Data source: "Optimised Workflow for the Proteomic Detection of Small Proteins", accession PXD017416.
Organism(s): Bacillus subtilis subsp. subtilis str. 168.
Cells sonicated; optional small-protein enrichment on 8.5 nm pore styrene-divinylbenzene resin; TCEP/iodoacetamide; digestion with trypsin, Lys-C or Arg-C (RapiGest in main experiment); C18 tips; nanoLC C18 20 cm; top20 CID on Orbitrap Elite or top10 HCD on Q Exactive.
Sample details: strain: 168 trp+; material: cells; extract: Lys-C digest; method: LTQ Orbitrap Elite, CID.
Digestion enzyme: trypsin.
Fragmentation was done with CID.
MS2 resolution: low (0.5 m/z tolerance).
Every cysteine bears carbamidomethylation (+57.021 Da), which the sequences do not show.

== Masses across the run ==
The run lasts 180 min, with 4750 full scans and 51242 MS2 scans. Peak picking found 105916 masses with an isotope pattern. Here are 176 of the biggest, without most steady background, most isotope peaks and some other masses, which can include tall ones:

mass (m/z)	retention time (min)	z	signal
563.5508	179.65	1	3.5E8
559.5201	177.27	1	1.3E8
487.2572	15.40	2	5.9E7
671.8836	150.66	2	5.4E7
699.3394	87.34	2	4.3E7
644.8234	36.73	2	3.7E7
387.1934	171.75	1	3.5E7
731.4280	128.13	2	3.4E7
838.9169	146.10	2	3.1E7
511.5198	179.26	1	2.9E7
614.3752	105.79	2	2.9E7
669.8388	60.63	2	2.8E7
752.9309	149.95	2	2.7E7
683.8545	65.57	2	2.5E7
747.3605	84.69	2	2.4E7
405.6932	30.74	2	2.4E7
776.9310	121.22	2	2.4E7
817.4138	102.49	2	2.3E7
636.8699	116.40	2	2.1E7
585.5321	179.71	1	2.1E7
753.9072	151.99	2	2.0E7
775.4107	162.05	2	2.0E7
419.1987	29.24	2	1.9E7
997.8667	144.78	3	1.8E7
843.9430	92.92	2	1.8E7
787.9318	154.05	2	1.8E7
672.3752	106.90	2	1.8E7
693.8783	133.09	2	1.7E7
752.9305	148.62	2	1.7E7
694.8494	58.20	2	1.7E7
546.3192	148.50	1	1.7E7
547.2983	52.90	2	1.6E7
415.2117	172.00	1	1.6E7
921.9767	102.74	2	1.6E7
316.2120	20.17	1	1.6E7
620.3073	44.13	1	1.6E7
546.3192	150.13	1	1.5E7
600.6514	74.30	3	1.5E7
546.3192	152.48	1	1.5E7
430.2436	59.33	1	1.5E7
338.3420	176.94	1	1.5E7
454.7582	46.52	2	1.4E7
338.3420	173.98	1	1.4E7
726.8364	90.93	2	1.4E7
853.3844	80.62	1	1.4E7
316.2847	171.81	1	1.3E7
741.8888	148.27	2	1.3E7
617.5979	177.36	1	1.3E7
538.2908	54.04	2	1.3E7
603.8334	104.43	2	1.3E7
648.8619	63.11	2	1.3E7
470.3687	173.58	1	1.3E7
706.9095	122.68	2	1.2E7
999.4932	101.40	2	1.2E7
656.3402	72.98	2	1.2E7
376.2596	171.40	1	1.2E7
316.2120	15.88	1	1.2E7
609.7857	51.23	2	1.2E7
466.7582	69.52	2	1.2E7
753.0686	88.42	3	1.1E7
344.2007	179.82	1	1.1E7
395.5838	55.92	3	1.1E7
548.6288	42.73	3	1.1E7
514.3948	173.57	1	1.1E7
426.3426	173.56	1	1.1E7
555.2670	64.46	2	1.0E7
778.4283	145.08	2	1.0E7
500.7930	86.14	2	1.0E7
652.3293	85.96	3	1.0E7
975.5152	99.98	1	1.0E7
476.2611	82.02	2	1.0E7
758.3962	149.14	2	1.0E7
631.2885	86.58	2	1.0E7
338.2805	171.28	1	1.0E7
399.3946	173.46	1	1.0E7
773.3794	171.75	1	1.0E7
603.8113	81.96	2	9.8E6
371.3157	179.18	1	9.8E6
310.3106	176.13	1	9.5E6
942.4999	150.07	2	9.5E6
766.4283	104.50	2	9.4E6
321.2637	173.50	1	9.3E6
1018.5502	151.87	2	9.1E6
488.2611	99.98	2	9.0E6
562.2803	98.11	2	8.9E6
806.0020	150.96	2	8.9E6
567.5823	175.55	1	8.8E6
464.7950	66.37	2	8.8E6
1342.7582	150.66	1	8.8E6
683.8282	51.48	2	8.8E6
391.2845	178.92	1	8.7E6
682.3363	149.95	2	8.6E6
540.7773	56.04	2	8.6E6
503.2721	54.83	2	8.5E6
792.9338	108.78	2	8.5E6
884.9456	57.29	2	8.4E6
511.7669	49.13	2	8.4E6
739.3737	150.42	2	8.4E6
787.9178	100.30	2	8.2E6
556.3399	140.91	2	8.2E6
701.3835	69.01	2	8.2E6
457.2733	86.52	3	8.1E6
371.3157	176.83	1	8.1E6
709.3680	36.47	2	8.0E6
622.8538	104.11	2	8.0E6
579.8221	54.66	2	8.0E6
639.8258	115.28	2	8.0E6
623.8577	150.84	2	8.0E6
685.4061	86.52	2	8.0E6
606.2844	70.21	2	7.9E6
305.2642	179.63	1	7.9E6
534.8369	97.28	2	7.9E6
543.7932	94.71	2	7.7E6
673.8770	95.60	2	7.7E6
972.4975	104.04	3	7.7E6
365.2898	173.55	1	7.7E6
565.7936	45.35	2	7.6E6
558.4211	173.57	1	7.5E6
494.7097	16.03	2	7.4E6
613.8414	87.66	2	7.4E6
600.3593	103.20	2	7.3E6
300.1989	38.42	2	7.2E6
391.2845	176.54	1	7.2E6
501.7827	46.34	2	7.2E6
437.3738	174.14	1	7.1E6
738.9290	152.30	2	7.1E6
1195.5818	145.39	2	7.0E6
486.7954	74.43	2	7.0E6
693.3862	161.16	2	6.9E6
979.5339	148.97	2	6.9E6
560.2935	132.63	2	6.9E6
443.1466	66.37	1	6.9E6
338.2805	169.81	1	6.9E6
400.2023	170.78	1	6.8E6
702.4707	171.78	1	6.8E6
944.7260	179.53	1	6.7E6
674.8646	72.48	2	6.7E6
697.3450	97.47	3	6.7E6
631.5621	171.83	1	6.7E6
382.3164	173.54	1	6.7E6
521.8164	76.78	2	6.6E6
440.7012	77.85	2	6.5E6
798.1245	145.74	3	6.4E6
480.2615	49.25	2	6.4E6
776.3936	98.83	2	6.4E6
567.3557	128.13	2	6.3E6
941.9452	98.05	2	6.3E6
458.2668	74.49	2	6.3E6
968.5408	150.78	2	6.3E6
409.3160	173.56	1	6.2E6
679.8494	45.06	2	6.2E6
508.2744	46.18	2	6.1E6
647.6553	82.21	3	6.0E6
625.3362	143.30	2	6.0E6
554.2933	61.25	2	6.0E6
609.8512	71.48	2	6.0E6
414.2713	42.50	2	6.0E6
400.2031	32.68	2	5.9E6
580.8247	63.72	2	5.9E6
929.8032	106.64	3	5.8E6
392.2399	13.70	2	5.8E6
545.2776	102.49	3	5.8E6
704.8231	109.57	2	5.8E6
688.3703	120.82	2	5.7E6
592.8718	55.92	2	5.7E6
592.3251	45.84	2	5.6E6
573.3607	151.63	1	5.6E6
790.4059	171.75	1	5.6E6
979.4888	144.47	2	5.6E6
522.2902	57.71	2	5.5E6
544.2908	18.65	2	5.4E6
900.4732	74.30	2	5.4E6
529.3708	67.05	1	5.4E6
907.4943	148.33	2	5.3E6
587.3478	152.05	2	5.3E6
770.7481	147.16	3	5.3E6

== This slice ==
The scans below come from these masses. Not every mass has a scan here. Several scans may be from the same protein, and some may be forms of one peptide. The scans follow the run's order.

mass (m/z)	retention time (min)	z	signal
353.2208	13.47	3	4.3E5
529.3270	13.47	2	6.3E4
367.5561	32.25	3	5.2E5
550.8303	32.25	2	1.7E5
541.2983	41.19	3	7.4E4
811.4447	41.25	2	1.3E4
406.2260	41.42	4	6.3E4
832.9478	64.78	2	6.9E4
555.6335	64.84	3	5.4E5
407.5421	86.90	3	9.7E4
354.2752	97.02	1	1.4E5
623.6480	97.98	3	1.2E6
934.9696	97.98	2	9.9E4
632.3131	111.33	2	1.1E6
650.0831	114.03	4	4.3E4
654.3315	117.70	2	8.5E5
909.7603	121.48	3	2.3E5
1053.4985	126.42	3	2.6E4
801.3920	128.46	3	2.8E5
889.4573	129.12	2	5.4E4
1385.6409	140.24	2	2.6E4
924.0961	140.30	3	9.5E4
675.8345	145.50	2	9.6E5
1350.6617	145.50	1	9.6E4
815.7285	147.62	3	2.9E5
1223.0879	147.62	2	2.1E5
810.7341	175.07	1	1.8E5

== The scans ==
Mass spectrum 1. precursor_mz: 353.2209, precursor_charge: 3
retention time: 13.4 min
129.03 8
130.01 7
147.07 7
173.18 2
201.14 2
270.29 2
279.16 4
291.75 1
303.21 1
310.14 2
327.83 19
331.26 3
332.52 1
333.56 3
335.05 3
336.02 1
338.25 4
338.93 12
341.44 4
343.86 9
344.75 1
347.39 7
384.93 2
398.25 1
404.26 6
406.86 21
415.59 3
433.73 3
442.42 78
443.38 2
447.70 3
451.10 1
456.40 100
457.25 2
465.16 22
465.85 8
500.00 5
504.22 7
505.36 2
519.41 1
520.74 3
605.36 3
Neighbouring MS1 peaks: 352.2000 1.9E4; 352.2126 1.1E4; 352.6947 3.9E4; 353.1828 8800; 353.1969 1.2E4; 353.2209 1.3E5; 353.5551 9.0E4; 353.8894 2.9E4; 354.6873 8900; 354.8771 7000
Fragment assignments:
y1 +K 147.07
y4 +TGV 404.26
y6 2+ +RD 338.25
b5 2+ 327.83
b7 2+ +TG 406.86
b8 2+ +V 456.40
y8-H2O 2+ 442.42
a1 or y1-H2O 129.03
Suggested sequence: RLLRDTGVK, probability 99%

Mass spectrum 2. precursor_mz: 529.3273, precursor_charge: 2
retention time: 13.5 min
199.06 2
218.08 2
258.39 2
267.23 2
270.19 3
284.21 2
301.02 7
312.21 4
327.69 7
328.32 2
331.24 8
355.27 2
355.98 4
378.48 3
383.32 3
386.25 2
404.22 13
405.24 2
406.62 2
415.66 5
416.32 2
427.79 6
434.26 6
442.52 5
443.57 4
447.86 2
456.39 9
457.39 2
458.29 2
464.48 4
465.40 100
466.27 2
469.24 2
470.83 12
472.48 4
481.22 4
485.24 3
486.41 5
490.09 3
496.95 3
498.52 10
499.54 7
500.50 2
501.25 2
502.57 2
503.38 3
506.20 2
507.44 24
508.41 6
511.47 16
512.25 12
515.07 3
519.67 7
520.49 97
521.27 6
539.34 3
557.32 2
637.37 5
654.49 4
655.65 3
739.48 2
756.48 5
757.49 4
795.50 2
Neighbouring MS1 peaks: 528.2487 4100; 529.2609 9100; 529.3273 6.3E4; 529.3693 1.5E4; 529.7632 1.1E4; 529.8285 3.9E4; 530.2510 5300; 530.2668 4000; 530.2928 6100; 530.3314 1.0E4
Fragment assignments:
y4 404.22
b2 +RL 270.19
b3 +L 383.32
b4 +R 539.34
b5 +D 654.49
b8 2+ +TGV 456.39
b5-NH3 637.37
a4 511.47
precursor-H2O 2+ 520.49
y4 isotope 405.24
Suggested sequence: RLLRDTGVK, probability 99%

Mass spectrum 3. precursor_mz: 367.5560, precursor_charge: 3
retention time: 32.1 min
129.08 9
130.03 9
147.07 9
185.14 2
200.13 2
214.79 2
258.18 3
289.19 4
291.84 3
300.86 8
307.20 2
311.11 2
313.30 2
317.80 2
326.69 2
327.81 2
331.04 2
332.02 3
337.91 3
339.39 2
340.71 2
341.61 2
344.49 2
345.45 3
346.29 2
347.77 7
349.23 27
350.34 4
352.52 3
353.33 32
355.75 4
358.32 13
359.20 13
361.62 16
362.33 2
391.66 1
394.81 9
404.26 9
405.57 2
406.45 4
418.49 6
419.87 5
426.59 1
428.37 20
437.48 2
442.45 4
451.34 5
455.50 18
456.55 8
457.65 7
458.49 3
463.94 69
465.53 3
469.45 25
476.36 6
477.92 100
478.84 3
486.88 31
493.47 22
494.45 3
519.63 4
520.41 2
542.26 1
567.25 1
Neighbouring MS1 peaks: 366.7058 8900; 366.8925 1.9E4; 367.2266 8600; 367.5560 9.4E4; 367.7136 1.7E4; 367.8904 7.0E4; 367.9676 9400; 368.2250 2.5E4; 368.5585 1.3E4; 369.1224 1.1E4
Compared with scan 1, this peptide measures about 43.01 Da heavier. Shared peaks include scan 1's y1 and y4. Moved by the same mass, divided by the ion's charge: scan 1's b5 2+ to 349.23, b7 2+ to 428.37, b8 2+ to 477.92.
Fragment assignments:
y1 +K 147.07
y4 +TGV 404.26
y7 2+ +LRD 394.81
y8 2+ +L 451.34
b4 2+ 291.84
b5 2+ +D 349.23
b7 2+ +TG 428.37
b8 2+ +V 477.92
y1-H2O 129.08
y1-NH3 130.03
precursor-H2O 3+ 361.62
Suggested sequence: (carb)-RLLRDTGVK, probability 90%

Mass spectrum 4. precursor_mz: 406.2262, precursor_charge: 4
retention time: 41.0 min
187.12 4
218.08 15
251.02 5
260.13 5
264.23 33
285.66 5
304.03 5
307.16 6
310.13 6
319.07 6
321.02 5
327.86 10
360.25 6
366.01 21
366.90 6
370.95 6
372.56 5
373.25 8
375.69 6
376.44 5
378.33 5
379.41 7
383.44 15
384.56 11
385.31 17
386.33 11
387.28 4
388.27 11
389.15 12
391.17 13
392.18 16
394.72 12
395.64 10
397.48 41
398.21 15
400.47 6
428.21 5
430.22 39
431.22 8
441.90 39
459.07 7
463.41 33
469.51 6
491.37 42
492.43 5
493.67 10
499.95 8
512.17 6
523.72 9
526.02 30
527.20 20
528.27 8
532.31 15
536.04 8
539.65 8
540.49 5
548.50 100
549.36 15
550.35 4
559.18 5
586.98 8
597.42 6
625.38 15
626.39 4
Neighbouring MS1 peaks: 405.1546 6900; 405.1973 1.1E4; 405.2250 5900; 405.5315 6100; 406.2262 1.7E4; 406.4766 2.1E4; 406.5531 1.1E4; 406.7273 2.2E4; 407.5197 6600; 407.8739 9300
Fragment assignments:
y2 +AK 218.08
y4 +PD 430.22
y5 2+ +P 264.23
b7 2+ 385.31
b8 2+ +I 441.90
b9 2+ +V 491.37
b10 2+ +N 548.50
b10 3+ 366.01
y4 isotope 431.22
Suggested sequence: AAHGLRYIVNPPDAK, probability 99%

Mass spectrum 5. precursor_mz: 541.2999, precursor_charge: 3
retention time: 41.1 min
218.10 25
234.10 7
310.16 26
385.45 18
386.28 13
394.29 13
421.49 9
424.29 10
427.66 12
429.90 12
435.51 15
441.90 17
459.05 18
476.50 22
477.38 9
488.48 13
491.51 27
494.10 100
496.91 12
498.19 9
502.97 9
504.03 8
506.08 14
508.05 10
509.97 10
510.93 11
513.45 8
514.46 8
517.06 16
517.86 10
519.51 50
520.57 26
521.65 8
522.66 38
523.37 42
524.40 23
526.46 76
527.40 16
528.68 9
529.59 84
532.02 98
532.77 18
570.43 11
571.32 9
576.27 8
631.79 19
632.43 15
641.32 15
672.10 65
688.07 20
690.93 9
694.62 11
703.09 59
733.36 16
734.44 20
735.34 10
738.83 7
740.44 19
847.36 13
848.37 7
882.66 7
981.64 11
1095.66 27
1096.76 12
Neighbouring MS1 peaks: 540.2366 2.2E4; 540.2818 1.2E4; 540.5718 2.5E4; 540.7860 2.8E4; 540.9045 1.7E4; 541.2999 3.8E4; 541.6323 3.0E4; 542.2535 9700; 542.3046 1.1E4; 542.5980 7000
The same neutral mass as scan 4, at another charge and at about the same time. Recurring here: scan 4's b7 2+, b8 2+, b9 2+ and y2.
Fragment assignments:
y2 +AK 218.10
y6 641.32
y8 2+ +IV 427.66
y12 2+ 672.10
y13 3+ +H 494.10
b7 2+ 385.45
b8 +I 882.66
b8 2+ 441.90
b9 +V 981.64
b9 2+ 491.51
b10 +N 1095.66
b13 2+ +PPD 703.09
b14 2+ +A 738.83
y7 or y13 2+ 740.44
b10 isotope 1096.76
Suggested sequence: AAHGLRYIVNPPDAK, probability 99%

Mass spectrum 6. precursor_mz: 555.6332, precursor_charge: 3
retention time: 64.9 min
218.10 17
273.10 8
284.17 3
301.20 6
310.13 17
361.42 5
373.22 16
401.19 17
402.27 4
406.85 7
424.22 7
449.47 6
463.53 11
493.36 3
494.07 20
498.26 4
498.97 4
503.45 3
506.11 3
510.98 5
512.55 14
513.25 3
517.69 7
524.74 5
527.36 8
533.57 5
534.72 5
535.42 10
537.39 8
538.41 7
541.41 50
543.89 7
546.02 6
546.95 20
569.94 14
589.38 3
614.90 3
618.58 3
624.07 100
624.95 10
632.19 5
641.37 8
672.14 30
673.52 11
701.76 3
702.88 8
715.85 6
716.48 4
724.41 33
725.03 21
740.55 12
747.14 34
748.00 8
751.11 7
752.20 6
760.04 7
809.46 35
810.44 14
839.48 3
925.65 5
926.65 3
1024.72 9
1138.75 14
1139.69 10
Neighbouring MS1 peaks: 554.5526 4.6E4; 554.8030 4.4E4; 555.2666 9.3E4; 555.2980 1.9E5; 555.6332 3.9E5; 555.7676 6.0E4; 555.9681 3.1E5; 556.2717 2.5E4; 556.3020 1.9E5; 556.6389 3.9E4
Relative to scan 5, this peptide measures about 43.00 Da heavier. Recurring here: scan 5's y2, y6, y12 2+ and y13 3+. Moved by the same mass, divided by the ion's charge: that scan's b8 to 925.65, b8 2+ to 463.53, b9 to 1024.72, b10 to 1138.75, b13 2+ to 724.41.
Fragment assignments:
y2 +AK 218.10
y5 +PPD 527.36
y6 +N 641.37
y12 2+ 672.14
y13 3+ +H 494.07
b5 493.36
b8 +RYI 925.65
b8 2+ 463.53
b9 +V 1024.72
b10 +N 1138.75
b10 2+ 569.94
b11 2+ +P 618.58
b13 2+ +PD 724.41
b14 2+ +A 760.04
y7 or y13 2+ 740.55
b8 isotope 926.65
b10 isotope 1139.69
Suggested sequence: (carb)-AAHGLRYIVNPPDAK, probability 80%

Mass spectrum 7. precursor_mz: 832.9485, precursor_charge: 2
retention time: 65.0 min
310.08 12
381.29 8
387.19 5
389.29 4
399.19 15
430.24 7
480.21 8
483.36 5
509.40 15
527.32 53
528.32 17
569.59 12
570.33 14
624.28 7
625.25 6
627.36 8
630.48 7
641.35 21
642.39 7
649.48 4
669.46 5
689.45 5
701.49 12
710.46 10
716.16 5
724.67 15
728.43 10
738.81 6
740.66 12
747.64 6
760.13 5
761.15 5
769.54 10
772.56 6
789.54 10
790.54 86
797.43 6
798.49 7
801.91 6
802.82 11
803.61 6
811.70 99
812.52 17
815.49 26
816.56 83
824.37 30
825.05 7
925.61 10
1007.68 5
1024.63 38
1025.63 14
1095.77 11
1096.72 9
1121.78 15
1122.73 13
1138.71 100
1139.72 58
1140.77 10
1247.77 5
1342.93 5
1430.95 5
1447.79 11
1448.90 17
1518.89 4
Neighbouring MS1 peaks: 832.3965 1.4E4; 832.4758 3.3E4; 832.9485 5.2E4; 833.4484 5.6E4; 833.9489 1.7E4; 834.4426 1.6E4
Fragment assignments: -
Suggested sequence: not identified

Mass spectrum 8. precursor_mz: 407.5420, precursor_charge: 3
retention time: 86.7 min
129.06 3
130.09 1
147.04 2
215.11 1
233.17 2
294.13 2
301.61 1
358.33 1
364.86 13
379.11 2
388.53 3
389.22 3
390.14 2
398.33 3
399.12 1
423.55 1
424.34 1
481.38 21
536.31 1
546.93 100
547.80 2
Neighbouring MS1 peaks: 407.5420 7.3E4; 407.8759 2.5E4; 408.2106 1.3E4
Fragment assignments:
y1 +K 147.04
y8 2+ 481.38
y9 2+ +M 546.93
y9 3+ 364.86
Suggested sequence: GAMDMIRALDK, probability 99%

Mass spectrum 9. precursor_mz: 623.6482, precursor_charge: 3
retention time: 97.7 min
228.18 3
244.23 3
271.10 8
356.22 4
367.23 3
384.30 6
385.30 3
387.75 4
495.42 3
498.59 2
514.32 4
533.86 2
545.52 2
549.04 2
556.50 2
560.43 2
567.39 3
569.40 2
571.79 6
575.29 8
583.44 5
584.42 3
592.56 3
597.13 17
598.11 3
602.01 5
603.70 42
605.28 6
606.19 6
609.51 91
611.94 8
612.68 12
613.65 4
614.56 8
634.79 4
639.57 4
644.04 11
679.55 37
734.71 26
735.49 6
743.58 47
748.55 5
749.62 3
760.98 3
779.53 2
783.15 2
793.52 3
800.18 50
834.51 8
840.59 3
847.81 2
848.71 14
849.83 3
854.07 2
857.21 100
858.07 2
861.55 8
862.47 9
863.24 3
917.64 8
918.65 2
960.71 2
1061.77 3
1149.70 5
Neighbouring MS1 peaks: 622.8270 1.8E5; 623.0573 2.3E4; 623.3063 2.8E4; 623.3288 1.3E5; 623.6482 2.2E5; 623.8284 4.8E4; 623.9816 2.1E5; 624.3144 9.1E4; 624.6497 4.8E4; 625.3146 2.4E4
Fragment assignments:
y4 514.32
y9 1149.70
y10 2+ +H 644.04
y11 2+ +A 679.55
y12 2+ +Q 743.58
y13 2+ +L 800.18
y14 2+ +N 857.21
b2 +(carb)-LN 271.10
b3 +L 384.30
b5 +QA 583.44
b13 2+ 793.52
b10-H2O 2+ 612.68
a3 356.22
y9 2+ or b14 3+ 575.29
Suggested sequence: (carb)-LNLQAHPYDFIETHK, probability 85%

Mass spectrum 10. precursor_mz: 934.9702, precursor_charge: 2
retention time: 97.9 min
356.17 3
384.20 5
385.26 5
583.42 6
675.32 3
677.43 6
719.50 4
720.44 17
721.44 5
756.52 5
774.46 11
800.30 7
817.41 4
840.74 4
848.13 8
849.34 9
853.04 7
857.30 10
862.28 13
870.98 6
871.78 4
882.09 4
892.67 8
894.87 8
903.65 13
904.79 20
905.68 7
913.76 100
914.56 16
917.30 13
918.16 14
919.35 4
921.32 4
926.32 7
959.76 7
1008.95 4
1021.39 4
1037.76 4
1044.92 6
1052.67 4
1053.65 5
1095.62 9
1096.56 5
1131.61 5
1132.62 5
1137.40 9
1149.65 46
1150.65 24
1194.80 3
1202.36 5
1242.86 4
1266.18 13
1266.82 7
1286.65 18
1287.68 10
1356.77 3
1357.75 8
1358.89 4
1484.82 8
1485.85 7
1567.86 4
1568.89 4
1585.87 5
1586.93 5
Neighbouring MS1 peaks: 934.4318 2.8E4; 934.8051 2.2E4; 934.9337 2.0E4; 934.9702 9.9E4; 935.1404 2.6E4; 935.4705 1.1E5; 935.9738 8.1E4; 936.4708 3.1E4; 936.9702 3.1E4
Same neutral mass as scan 9, in a different charge state and at about the same time. Shared peaks include scan 9's b3, b5, y9 and y14 2+.
Fragment assignments:
y3 +THK 385.26
y6 +FIE 774.46
y8 +YD 1052.67
y9 +P 1149.65
y10 +H 1286.65
y11 +A 1357.75
y14 2+ +NLQ 857.30
b3 +(carb)-LNL 384.20
b5 +QA 583.42
b6 +H 720.44
b7 +P 817.41
b9 +YD 1095.62
b12 +FIE 1484.82
b13 +T 1585.87
b14 2+ +H 862.28
y6-H2O 756.52
y9-H2O 1131.61
y9-NH3 1132.62
b13-H2O 1567.86
b13-NH3 1568.89
b6 isotope 721.44
b9 isotope 1096.56
y9 isotope 1150.65
y10 isotope 1287.68
y11 isotope 1358.89
b13 isotope 1586.93
Suggested sequence: (carb)-LNLQAHPYDFIETHK, probability 85%

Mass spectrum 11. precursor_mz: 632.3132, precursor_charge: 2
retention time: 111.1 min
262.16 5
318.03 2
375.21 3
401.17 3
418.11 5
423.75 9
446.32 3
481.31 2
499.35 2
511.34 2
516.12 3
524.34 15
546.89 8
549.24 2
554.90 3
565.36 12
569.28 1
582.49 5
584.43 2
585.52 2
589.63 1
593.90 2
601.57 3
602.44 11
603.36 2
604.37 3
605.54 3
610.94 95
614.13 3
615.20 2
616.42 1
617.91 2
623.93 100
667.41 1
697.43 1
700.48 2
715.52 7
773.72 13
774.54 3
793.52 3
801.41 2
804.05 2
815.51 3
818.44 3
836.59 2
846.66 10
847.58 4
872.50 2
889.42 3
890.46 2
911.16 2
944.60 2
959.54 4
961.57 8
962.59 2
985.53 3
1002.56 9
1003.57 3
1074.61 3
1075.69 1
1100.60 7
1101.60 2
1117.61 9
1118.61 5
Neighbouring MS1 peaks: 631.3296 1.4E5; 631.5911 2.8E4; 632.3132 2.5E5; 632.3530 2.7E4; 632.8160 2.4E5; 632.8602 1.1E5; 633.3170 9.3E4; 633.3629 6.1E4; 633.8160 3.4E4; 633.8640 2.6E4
Fragment assignments:
y2 +DK 262.16
y3 +L 375.21
y4 +A 446.32
y5 +R 602.44
y6 +I 715.52
y7 +M 846.66
y7 2+ 423.75
y8 +D 961.57
y9 2+ +M 546.89
y10 2+ +A 582.49
b4 418.11
b5 +M 549.24
b7 +IR 818.44
b8 +A 889.42
b9 +L 1002.56
b10 +D 1117.61
y5-H2O 584.43
y9-H2O 1074.61
b9-NH3 985.53
b10-NH3 1100.60
y5 isotope 603.36
y7 isotope 847.58
b8 isotope 890.46
y8 isotope 962.59
b9 isotope 1003.57
b10-NH3 isotope 1101.60
b10 isotope 1118.61
Suggested sequence: (carb)-GAMDMIRALDK, probability 90%

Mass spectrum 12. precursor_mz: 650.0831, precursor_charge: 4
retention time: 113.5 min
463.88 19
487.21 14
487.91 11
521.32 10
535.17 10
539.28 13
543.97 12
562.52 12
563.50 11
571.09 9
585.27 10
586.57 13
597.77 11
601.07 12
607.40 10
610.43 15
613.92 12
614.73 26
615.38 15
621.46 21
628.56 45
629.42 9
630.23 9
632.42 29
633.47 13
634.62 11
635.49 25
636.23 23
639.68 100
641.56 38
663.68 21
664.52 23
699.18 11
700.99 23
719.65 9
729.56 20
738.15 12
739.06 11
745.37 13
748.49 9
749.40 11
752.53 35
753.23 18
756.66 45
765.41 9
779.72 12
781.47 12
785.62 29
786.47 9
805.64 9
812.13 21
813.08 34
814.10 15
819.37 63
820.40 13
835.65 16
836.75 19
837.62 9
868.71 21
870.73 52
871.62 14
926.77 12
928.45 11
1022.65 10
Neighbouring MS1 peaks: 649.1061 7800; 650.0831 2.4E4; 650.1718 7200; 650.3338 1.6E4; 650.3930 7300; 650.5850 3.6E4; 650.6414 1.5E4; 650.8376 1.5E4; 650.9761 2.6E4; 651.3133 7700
Fragment assignments:
y13 2+ 756.66
y14 2+ +I 813.08
y15 2+ +D 870.73
y19 3+ 752.53
y21 3+ +TV 819.37
b6 745.37
b9 2+ +LDI 543.97
b13 2+ 729.56
Suggested sequence: (carb)-VTVHQHLDIGQGEVDFDTIFRK, probability 60%

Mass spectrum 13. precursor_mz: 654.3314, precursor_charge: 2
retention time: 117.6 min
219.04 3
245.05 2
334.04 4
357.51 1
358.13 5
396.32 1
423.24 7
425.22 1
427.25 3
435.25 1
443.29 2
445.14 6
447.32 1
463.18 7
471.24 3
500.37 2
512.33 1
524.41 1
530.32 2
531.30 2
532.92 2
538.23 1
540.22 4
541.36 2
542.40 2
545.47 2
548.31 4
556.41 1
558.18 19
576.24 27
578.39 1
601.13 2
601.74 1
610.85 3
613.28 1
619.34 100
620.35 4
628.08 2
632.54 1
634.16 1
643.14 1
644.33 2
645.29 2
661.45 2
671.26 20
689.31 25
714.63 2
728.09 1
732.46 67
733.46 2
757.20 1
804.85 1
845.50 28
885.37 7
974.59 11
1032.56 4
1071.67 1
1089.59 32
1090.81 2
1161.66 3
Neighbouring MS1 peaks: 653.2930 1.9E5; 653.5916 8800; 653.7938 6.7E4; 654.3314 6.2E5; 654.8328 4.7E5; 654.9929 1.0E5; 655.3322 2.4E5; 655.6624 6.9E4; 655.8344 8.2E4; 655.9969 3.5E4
Fragment assignments:
y3 +FEK 423.24
y5 +PV 619.34
y6 +L 732.46
y7 +L 845.50
y8 +E 974.59
y9 +D 1089.59
y9 2+ 545.47
y10 2+ +M 610.85
b2 +SM 219.04
b3 +D 334.04
b4 +E 463.18
b5 +L 576.24
b6 +L 689.31
b8 +PV 885.37
b9 +F 1032.56
b10 +E 1161.66
b4-H2O 445.14
b5-H2O 558.18
b6-H2O 671.26
a5 548.31
precursor-H2O 2+ 645.29
y5 isotope 620.35
y6 isotope 733.46
Suggested sequence: SMDELLPVFEK, probability 99%

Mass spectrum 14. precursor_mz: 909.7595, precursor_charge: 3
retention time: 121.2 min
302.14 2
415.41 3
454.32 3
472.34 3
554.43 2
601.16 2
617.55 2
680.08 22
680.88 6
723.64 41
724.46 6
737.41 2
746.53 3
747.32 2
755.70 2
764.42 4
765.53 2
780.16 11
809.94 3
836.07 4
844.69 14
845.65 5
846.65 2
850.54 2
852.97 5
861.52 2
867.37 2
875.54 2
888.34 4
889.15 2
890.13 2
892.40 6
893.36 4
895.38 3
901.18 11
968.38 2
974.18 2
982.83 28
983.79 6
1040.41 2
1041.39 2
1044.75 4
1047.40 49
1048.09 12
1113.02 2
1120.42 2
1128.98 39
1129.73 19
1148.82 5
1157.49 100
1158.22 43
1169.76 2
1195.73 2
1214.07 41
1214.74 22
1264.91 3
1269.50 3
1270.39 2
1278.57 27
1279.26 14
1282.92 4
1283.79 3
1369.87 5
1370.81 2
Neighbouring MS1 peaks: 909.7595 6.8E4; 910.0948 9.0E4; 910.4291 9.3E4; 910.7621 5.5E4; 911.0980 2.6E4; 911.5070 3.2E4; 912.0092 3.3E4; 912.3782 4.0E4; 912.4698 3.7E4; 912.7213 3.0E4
Fragment assignments:
y4 554.43
y6 +FC 861.52
y10 2+ 680.08
y11 2+ +S 723.64
y12 2+ +L 780.16
y13 2+ +E 844.69
y14 2+ +I 901.18
y15 2+ +Y 982.83
y16 2+ +E 1047.40
y17 2+ +Y 1128.98
y18 2+ +G 1157.49
y19 2+ +L 1214.07
y20 2+ +E 1278.57
b3 +TAE 302.14
b4 +L 415.41
b5 +G 472.34
b7 +YE 764.42
b5-H2O 454.32
b7 isotope 765.53
Suggested sequence: TAELGYEYIELSPREDFCPFYK, probability 99%

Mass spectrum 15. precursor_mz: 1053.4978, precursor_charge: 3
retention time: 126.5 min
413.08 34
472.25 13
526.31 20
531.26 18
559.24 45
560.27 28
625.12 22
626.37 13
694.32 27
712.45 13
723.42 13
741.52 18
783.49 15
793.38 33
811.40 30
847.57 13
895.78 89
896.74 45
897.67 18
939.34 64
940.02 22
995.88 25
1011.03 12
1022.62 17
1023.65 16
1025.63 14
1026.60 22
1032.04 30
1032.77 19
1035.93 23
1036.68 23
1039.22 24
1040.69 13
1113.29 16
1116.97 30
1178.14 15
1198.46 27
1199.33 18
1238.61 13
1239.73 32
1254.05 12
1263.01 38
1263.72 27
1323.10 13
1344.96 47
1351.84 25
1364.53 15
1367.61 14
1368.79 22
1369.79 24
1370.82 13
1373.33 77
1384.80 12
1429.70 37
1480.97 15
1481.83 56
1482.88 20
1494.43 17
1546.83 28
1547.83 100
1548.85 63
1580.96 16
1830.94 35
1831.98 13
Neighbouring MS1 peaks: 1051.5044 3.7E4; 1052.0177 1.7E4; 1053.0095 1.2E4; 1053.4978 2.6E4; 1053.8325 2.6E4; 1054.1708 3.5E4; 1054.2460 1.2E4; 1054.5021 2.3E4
Fragment assignments:
y5 741.52
y13 2+ 895.78
y14 2+ +S 939.34
y14 3+ 626.37
y15 2+ +L 995.88
y17 2+ +IE 1116.97
y18 2+ +Y 1198.46
y19 2+ +E 1263.01
b5 472.25
b9 1040.69
b12 +ELS 1369.79
y5-H2O 723.42
b9-H2O 1022.62
b22-H2O 2+ 1367.61
b12 isotope 1370.82
Suggested sequence: TAELGYEYIELSPREDFCPFYK(carb)YPK, probability 25%; or TAELGYEYIELSPREDFCPFYKYPK(carb), probability 5%
The doubt is over which residue is modified.

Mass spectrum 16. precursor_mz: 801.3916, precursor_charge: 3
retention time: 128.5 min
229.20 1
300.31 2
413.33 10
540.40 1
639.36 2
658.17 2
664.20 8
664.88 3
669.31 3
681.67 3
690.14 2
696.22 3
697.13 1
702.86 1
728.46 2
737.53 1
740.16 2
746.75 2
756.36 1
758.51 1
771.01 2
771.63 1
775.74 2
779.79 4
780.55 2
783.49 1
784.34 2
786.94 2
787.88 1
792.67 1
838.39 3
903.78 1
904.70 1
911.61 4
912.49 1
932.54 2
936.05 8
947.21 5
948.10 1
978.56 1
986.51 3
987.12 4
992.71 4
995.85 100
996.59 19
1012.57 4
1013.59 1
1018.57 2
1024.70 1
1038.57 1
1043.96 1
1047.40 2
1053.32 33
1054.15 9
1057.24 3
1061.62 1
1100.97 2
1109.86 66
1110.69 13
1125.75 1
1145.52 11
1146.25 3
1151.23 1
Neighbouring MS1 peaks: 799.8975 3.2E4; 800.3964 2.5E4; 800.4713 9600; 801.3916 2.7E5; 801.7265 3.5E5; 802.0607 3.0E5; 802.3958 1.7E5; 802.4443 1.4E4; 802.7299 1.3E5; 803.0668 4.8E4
Fragment assignments:
y5 669.31
y7 +LE 911.61
y8 +T 1012.57
y15 2+ 947.21
y16 2+ +P 995.85
y16 3+ 664.20
y17 2+ +D 1053.32
y18 2+ +L 1109.86
y18 3+ 740.16
b4 413.33
b11 2+ 639.36
b12 2+ +L 696.22
b13 2+ +T 746.75
y16-H2O 2+ 986.51
y19 2+ or b10-NH3 1145.52
y7 isotope 912.49
y8 isotope 1013.59
Suggested sequence: LALDPSMYRDDLTLEEMVYK, probability 99%

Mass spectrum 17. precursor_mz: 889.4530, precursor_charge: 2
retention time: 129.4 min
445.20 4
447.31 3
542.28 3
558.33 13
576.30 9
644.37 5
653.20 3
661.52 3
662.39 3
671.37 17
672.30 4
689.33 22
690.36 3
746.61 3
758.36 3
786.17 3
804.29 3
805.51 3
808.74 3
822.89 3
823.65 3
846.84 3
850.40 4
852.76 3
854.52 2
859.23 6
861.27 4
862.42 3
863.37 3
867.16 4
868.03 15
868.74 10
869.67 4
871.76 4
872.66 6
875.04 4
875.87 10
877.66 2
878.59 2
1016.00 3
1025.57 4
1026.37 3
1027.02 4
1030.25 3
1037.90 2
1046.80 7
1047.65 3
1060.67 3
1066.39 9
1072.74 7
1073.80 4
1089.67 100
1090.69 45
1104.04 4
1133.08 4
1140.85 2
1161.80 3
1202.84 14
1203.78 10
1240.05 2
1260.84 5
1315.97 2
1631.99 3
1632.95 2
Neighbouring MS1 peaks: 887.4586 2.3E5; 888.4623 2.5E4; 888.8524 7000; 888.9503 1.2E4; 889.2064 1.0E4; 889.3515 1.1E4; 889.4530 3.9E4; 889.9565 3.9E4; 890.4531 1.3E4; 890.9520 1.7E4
Relative to scan 13, this peptide measures about 470.24 Da heavier. Shared peaks include scan 13's b5, b6 and b10. Moved by the same mass: scan 13's y5 to 1089.67 (y9 here), y6 to 1202.84 (y10 here), y7 to 1315.97 (y11 here).
Fragment assignments:
y6 746.61
y7 2+ +F 447.31
y9 +PV 1089.67
y10 +L 1202.84
y11 +L 1315.97
b5 576.30
b6 +L 689.33
b10 1161.80
b14 1631.99
b4-H2O 445.20
b5-H2O 558.33
b6-H2O 671.37
a6 661.52
b6-H2O isotope 672.30
b6 isotope 690.36
y9 isotope 1090.69
y10 isotope 1203.78
b14 isotope 1632.95
Suggested sequence: SMDELLPVFEK(carb)EGIK, probability 70%; or SMDELLPVFEKEGIK(carb), probability 15%
The doubt is over which residue is modified.

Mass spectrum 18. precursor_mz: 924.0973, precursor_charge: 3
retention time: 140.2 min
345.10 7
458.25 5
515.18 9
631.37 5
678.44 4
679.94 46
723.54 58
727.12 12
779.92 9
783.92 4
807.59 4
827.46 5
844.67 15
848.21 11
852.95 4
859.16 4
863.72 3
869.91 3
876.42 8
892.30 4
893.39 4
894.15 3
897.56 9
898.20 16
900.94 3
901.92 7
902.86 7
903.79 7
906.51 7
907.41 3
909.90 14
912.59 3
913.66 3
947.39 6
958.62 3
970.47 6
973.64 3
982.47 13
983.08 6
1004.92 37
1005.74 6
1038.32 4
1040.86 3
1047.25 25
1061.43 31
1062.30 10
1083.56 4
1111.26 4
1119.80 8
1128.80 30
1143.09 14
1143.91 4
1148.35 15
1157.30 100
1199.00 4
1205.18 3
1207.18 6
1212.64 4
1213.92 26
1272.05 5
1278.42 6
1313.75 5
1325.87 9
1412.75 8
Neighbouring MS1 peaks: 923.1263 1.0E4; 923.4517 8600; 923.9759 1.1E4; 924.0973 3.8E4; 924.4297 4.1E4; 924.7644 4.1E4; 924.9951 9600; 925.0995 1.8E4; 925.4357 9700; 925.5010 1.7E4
Compared with scan 14, this peptide measures about 43.01 Da heavier. Shared peaks include that scan's y13 2+, y14 2+, y15 2+, y16 2+, y17 2+, y18 2+, y19 2+ and y20 2+. Shifted by that mass: that scan's b3 to 345.10, b4 to 458.25, b5 to 515.18, b7 to 807.59.
Fragment assignments:
y9 2+ 631.37
y10 2+ +P 679.94
y11 2+ +S 723.54
y12 2+ +L 779.92
y13 2+ +E 844.67
y14 2+ +I 900.94
y15 2+ +Y 982.47
y16 2+ +E 1047.25
y17 2+ +Y 1128.80
y18 2+ +G 1157.30
y19 2+ +L 1213.92
y20 2+ +E 1278.42
y21 2+ +A 1313.75
b3 +(carb)-TAE 345.10
b4 +L 458.25
b5 +G 515.18
b6 +Y 678.44
b7 +E 807.59
b8 +Y 970.47
b9 +I 1083.56
b10 +E 1212.64
b11 +L 1325.87
b12 +S 1412.75
b15 2+ +PRE 898.20
y18-H2O 2+ or b19-H2O 2+ 1148.35
Suggested sequence: (carb)-TAELGYEYIELSPREDFCPFYK, probability 90%

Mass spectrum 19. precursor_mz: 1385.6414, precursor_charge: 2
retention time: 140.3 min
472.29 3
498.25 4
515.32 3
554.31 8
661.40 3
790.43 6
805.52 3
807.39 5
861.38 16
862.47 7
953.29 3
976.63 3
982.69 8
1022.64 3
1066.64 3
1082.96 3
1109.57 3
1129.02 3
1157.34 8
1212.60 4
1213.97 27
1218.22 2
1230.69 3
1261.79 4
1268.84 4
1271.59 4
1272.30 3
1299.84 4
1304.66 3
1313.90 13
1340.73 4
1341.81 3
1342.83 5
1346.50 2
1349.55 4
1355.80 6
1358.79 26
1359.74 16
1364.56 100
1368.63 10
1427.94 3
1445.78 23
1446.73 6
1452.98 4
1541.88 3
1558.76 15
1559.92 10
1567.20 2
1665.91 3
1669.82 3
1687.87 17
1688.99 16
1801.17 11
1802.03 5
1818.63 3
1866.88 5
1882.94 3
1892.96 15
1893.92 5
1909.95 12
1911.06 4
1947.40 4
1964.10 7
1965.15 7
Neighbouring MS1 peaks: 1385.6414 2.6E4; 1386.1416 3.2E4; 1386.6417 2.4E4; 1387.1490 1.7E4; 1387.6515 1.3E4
The same neutral mass as scan 18, in a different charge state and at about the same time. Shared peaks include that scan's b5, b7, b10, y15 2+, y18 2+, y19 2+ and y21 2+.
Fragment assignments:
y4 554.31
y6 +FC 861.38
y7 +D 976.63
y9 +RE 1261.79
y10 +P 1358.79
y11 +S 1445.78
y12 +L 1558.76
y13 +E 1687.87
y14 +I 1801.17
y15 +Y 1964.10
y15 2+ 982.69
y18 2+ +GYE 1157.34
y19 2+ +L 1213.97
y21 2+ +AE 1313.90
b5 515.32
b7 +YE 807.39
b10 +YIE 1212.60
b14 1665.91
b16 +ED 1909.95
y10-H2O 1340.73
y12-NH3 1541.88
y13-H2O 1669.82
b16-NH3 1892.96
y6 isotope 862.47
y10 isotope 1359.74
y11 isotope 1446.73
y12 isotope 1559.92
y13 isotope 1688.99
y14 isotope 1802.03
b16-NH3 isotope 1893.92
b16 isotope 1911.06
y15 isotope 1965.15
Suggested sequence: (carb)-TAELGYEYIELSPREDFCPFYK, probability 75%

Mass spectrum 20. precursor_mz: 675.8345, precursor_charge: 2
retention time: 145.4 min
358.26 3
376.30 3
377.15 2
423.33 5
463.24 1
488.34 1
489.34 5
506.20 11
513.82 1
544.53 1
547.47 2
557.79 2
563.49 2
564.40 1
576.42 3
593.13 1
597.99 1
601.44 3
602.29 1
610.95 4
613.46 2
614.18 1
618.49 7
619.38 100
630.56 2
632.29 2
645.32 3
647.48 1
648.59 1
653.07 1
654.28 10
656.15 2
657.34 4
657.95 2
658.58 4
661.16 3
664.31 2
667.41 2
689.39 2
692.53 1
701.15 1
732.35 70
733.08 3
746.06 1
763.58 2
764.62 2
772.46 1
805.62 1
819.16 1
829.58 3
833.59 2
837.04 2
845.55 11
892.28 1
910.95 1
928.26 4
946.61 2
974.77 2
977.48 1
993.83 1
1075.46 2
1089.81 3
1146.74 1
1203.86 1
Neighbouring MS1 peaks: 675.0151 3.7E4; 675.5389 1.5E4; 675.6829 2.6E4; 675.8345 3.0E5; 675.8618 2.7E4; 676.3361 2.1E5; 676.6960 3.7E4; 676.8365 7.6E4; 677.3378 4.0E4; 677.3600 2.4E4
Relative to scan 13, the neutral mass is about 43.01 Da heavier. The peaks in common include that scan's y3, y5, y7, y8, y9 and y10 2+. Moved by the same mass: scan 13's b4 to 506.20, b9 to 1075.46.
Fragment assignments:
y3 +FEK 423.33
y5 +PV 619.38
y7 +LL 845.55
y8 +E 974.77
y9 +D 1089.81
y10 2+ +M 610.95
b4 506.20
b7 +LLP 829.58
b9 +VF 1075.46
y6 or b6 732.35
Suggested sequence: (carb)-SMDELLPVFEK, probability 85%

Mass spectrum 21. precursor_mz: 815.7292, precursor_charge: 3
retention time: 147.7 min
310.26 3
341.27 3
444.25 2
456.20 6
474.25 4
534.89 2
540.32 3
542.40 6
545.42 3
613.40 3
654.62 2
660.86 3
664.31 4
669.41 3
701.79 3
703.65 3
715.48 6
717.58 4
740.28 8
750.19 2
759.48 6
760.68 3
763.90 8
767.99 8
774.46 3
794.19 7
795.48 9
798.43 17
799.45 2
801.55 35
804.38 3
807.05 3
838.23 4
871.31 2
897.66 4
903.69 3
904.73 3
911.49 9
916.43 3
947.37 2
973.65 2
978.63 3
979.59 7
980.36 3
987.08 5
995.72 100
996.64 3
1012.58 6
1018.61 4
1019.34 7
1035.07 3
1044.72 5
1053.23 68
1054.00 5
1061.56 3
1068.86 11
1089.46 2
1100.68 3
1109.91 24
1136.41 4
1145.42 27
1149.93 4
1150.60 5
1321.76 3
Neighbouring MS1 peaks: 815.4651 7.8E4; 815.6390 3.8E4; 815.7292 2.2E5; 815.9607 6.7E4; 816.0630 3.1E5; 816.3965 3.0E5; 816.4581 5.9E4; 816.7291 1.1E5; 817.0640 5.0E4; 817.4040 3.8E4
Against scan 16, this peptide measures about 43.01 Da heavier. The peaks in common include scan 16's y5, y7, y8, y16 2+, y17 2+ and y18 2+. Shifted by that mass, divided by the ion's charge: that scan's b11 2+ to 660.86, b12 2+ to 717.58, b13 2+ to 767.99.
Fragment assignments:
y2 +YK 310.26
y4 +MV 540.32
y5 +E 669.41
y6 +E 798.43
y7 +L 911.49
y8 +T 1012.58
y14 2+ 903.69
y16 2+ +PS 995.72
y17 2+ +D 1053.23
y18 2+ +L 1109.91
y19 2+ +A 1145.42
b3 +(carb)-LAL 341.27
b11 2+ 660.86
b12 2+ +L 717.58
b13 2+ +T 767.99
b18 2+ 1068.86
b8-H2O 916.43
y6 isotope 799.45
Suggested sequence: (carb)-LALDPSMYRDDLTLEEMVYK, probability 85%

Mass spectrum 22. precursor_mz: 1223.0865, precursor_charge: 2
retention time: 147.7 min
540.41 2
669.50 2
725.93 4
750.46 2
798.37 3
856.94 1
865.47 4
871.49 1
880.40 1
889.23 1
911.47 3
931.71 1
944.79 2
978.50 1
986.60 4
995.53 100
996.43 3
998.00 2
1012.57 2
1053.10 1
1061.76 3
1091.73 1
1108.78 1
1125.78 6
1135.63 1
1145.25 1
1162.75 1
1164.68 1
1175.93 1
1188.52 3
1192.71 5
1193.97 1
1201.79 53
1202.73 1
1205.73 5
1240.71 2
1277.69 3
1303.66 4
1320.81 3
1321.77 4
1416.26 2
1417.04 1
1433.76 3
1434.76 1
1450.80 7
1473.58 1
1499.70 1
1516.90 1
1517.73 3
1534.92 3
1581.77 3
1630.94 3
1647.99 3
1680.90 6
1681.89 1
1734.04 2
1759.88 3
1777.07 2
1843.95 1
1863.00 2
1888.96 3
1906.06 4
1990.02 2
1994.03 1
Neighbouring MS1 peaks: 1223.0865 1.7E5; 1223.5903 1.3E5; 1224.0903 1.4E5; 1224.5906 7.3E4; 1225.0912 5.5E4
The same neutral mass as scan 21, at another charge and at about the same time. Recurring here: scan 21's y4, y5, y6, y7 and y16 2+.
Fragment assignments:
y4 540.41
y5 +E 669.50
y6 +E 798.37
y7 +L 911.47
y9 +LT 1125.78
y10 +D 1240.71
y16 1990.02
y16 2+ 995.53
b10 1205.73
b11 +D 1320.81
b12 +L 1433.76
b13 +T 1534.92
b14 +L 1647.99
b15 +E 1777.07
b16 +E 1906.06
y16-H2O 2+ 986.60
b11-NH3 1303.66
b13-NH3 1517.73
b14-NH3 1630.94
b15-NH3 1759.88
b16-NH3 1888.96
b12 isotope 1434.76
Suggested sequence: (carb)-LALDPSMYRDDLTLEEMVYK, probability 85%

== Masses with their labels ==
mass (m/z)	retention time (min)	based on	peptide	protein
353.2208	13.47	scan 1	RLLRDTGVK	iolH
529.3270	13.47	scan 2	RLLRDTGVK	iolH
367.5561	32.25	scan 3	(carb)-RLLRDTGVK	iolH
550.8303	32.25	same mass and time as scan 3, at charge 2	(carb)-RLLRDTGVK	iolH
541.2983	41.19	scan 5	AAHGLRYIVNPPDAK	iolH
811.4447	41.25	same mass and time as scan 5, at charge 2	AAHGLRYIVNPPDAK	iolH
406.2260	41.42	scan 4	AAHGLRYIVNPPDAK	iolH
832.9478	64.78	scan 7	unknown	-
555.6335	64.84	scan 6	(carb)-AAHGLRYIVNPPDAK (uncertain)	iolH, if the peptide is right
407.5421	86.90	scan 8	GAMDMIRALDK	iolH
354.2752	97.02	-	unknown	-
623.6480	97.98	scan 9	(carb)-LNLQAHPYDFIETHK	iolH
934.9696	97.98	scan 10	(carb)-LNLQAHPYDFIETHK	iolH
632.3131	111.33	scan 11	(carb)-GAMDMIRALDK	iolH
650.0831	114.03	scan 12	(carb)-VTVHQHLDIGQGEVDFDTIFRK (uncertain)	iolH, if the peptide is right
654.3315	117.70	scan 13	SMDELLPVFEK	iolH
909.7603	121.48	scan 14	TAELGYEYIELSPREDFCPFYK	iolH
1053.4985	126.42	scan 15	TAELGYEYIELSPREDFCPFYK(carb)YPK (only a guess)	iolH, if the peptide is right
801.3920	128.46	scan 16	LALDPSMYRDDLTLEEMVYK	iolH
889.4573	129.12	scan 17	SMDELLPVFEK(carb)EGIK (site uncertain)	iolH
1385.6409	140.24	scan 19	(carb)-TAELGYEYIELSPREDFCPFYK (uncertain)	iolH, if the peptide is right
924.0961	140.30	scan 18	(carb)-TAELGYEYIELSPREDFCPFYK	iolH
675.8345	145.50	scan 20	(carb)-SMDELLPVFEK	iolH
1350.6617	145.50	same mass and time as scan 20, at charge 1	(carb)-SMDELLPVFEK	iolH
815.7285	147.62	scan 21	(carb)-LALDPSMYRDDLTLEEMVYK	iolH
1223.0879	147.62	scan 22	(carb)-LALDPSMYRDDLTLEEMVYK	iolH
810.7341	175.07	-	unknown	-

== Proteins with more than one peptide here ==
- Scans 1, 2, 3, 4, 5, 8, 9, 10, 11, 13, 14, 16, 17, 18, 20, 21 and 22: 8 peptides of Protein IolH (iolH, P42418). These scans cover residues 3-44, 58-66, 127-167 and 213-227 of its 289 residues. Scans 6, 12, 15 and 19 may belong here too.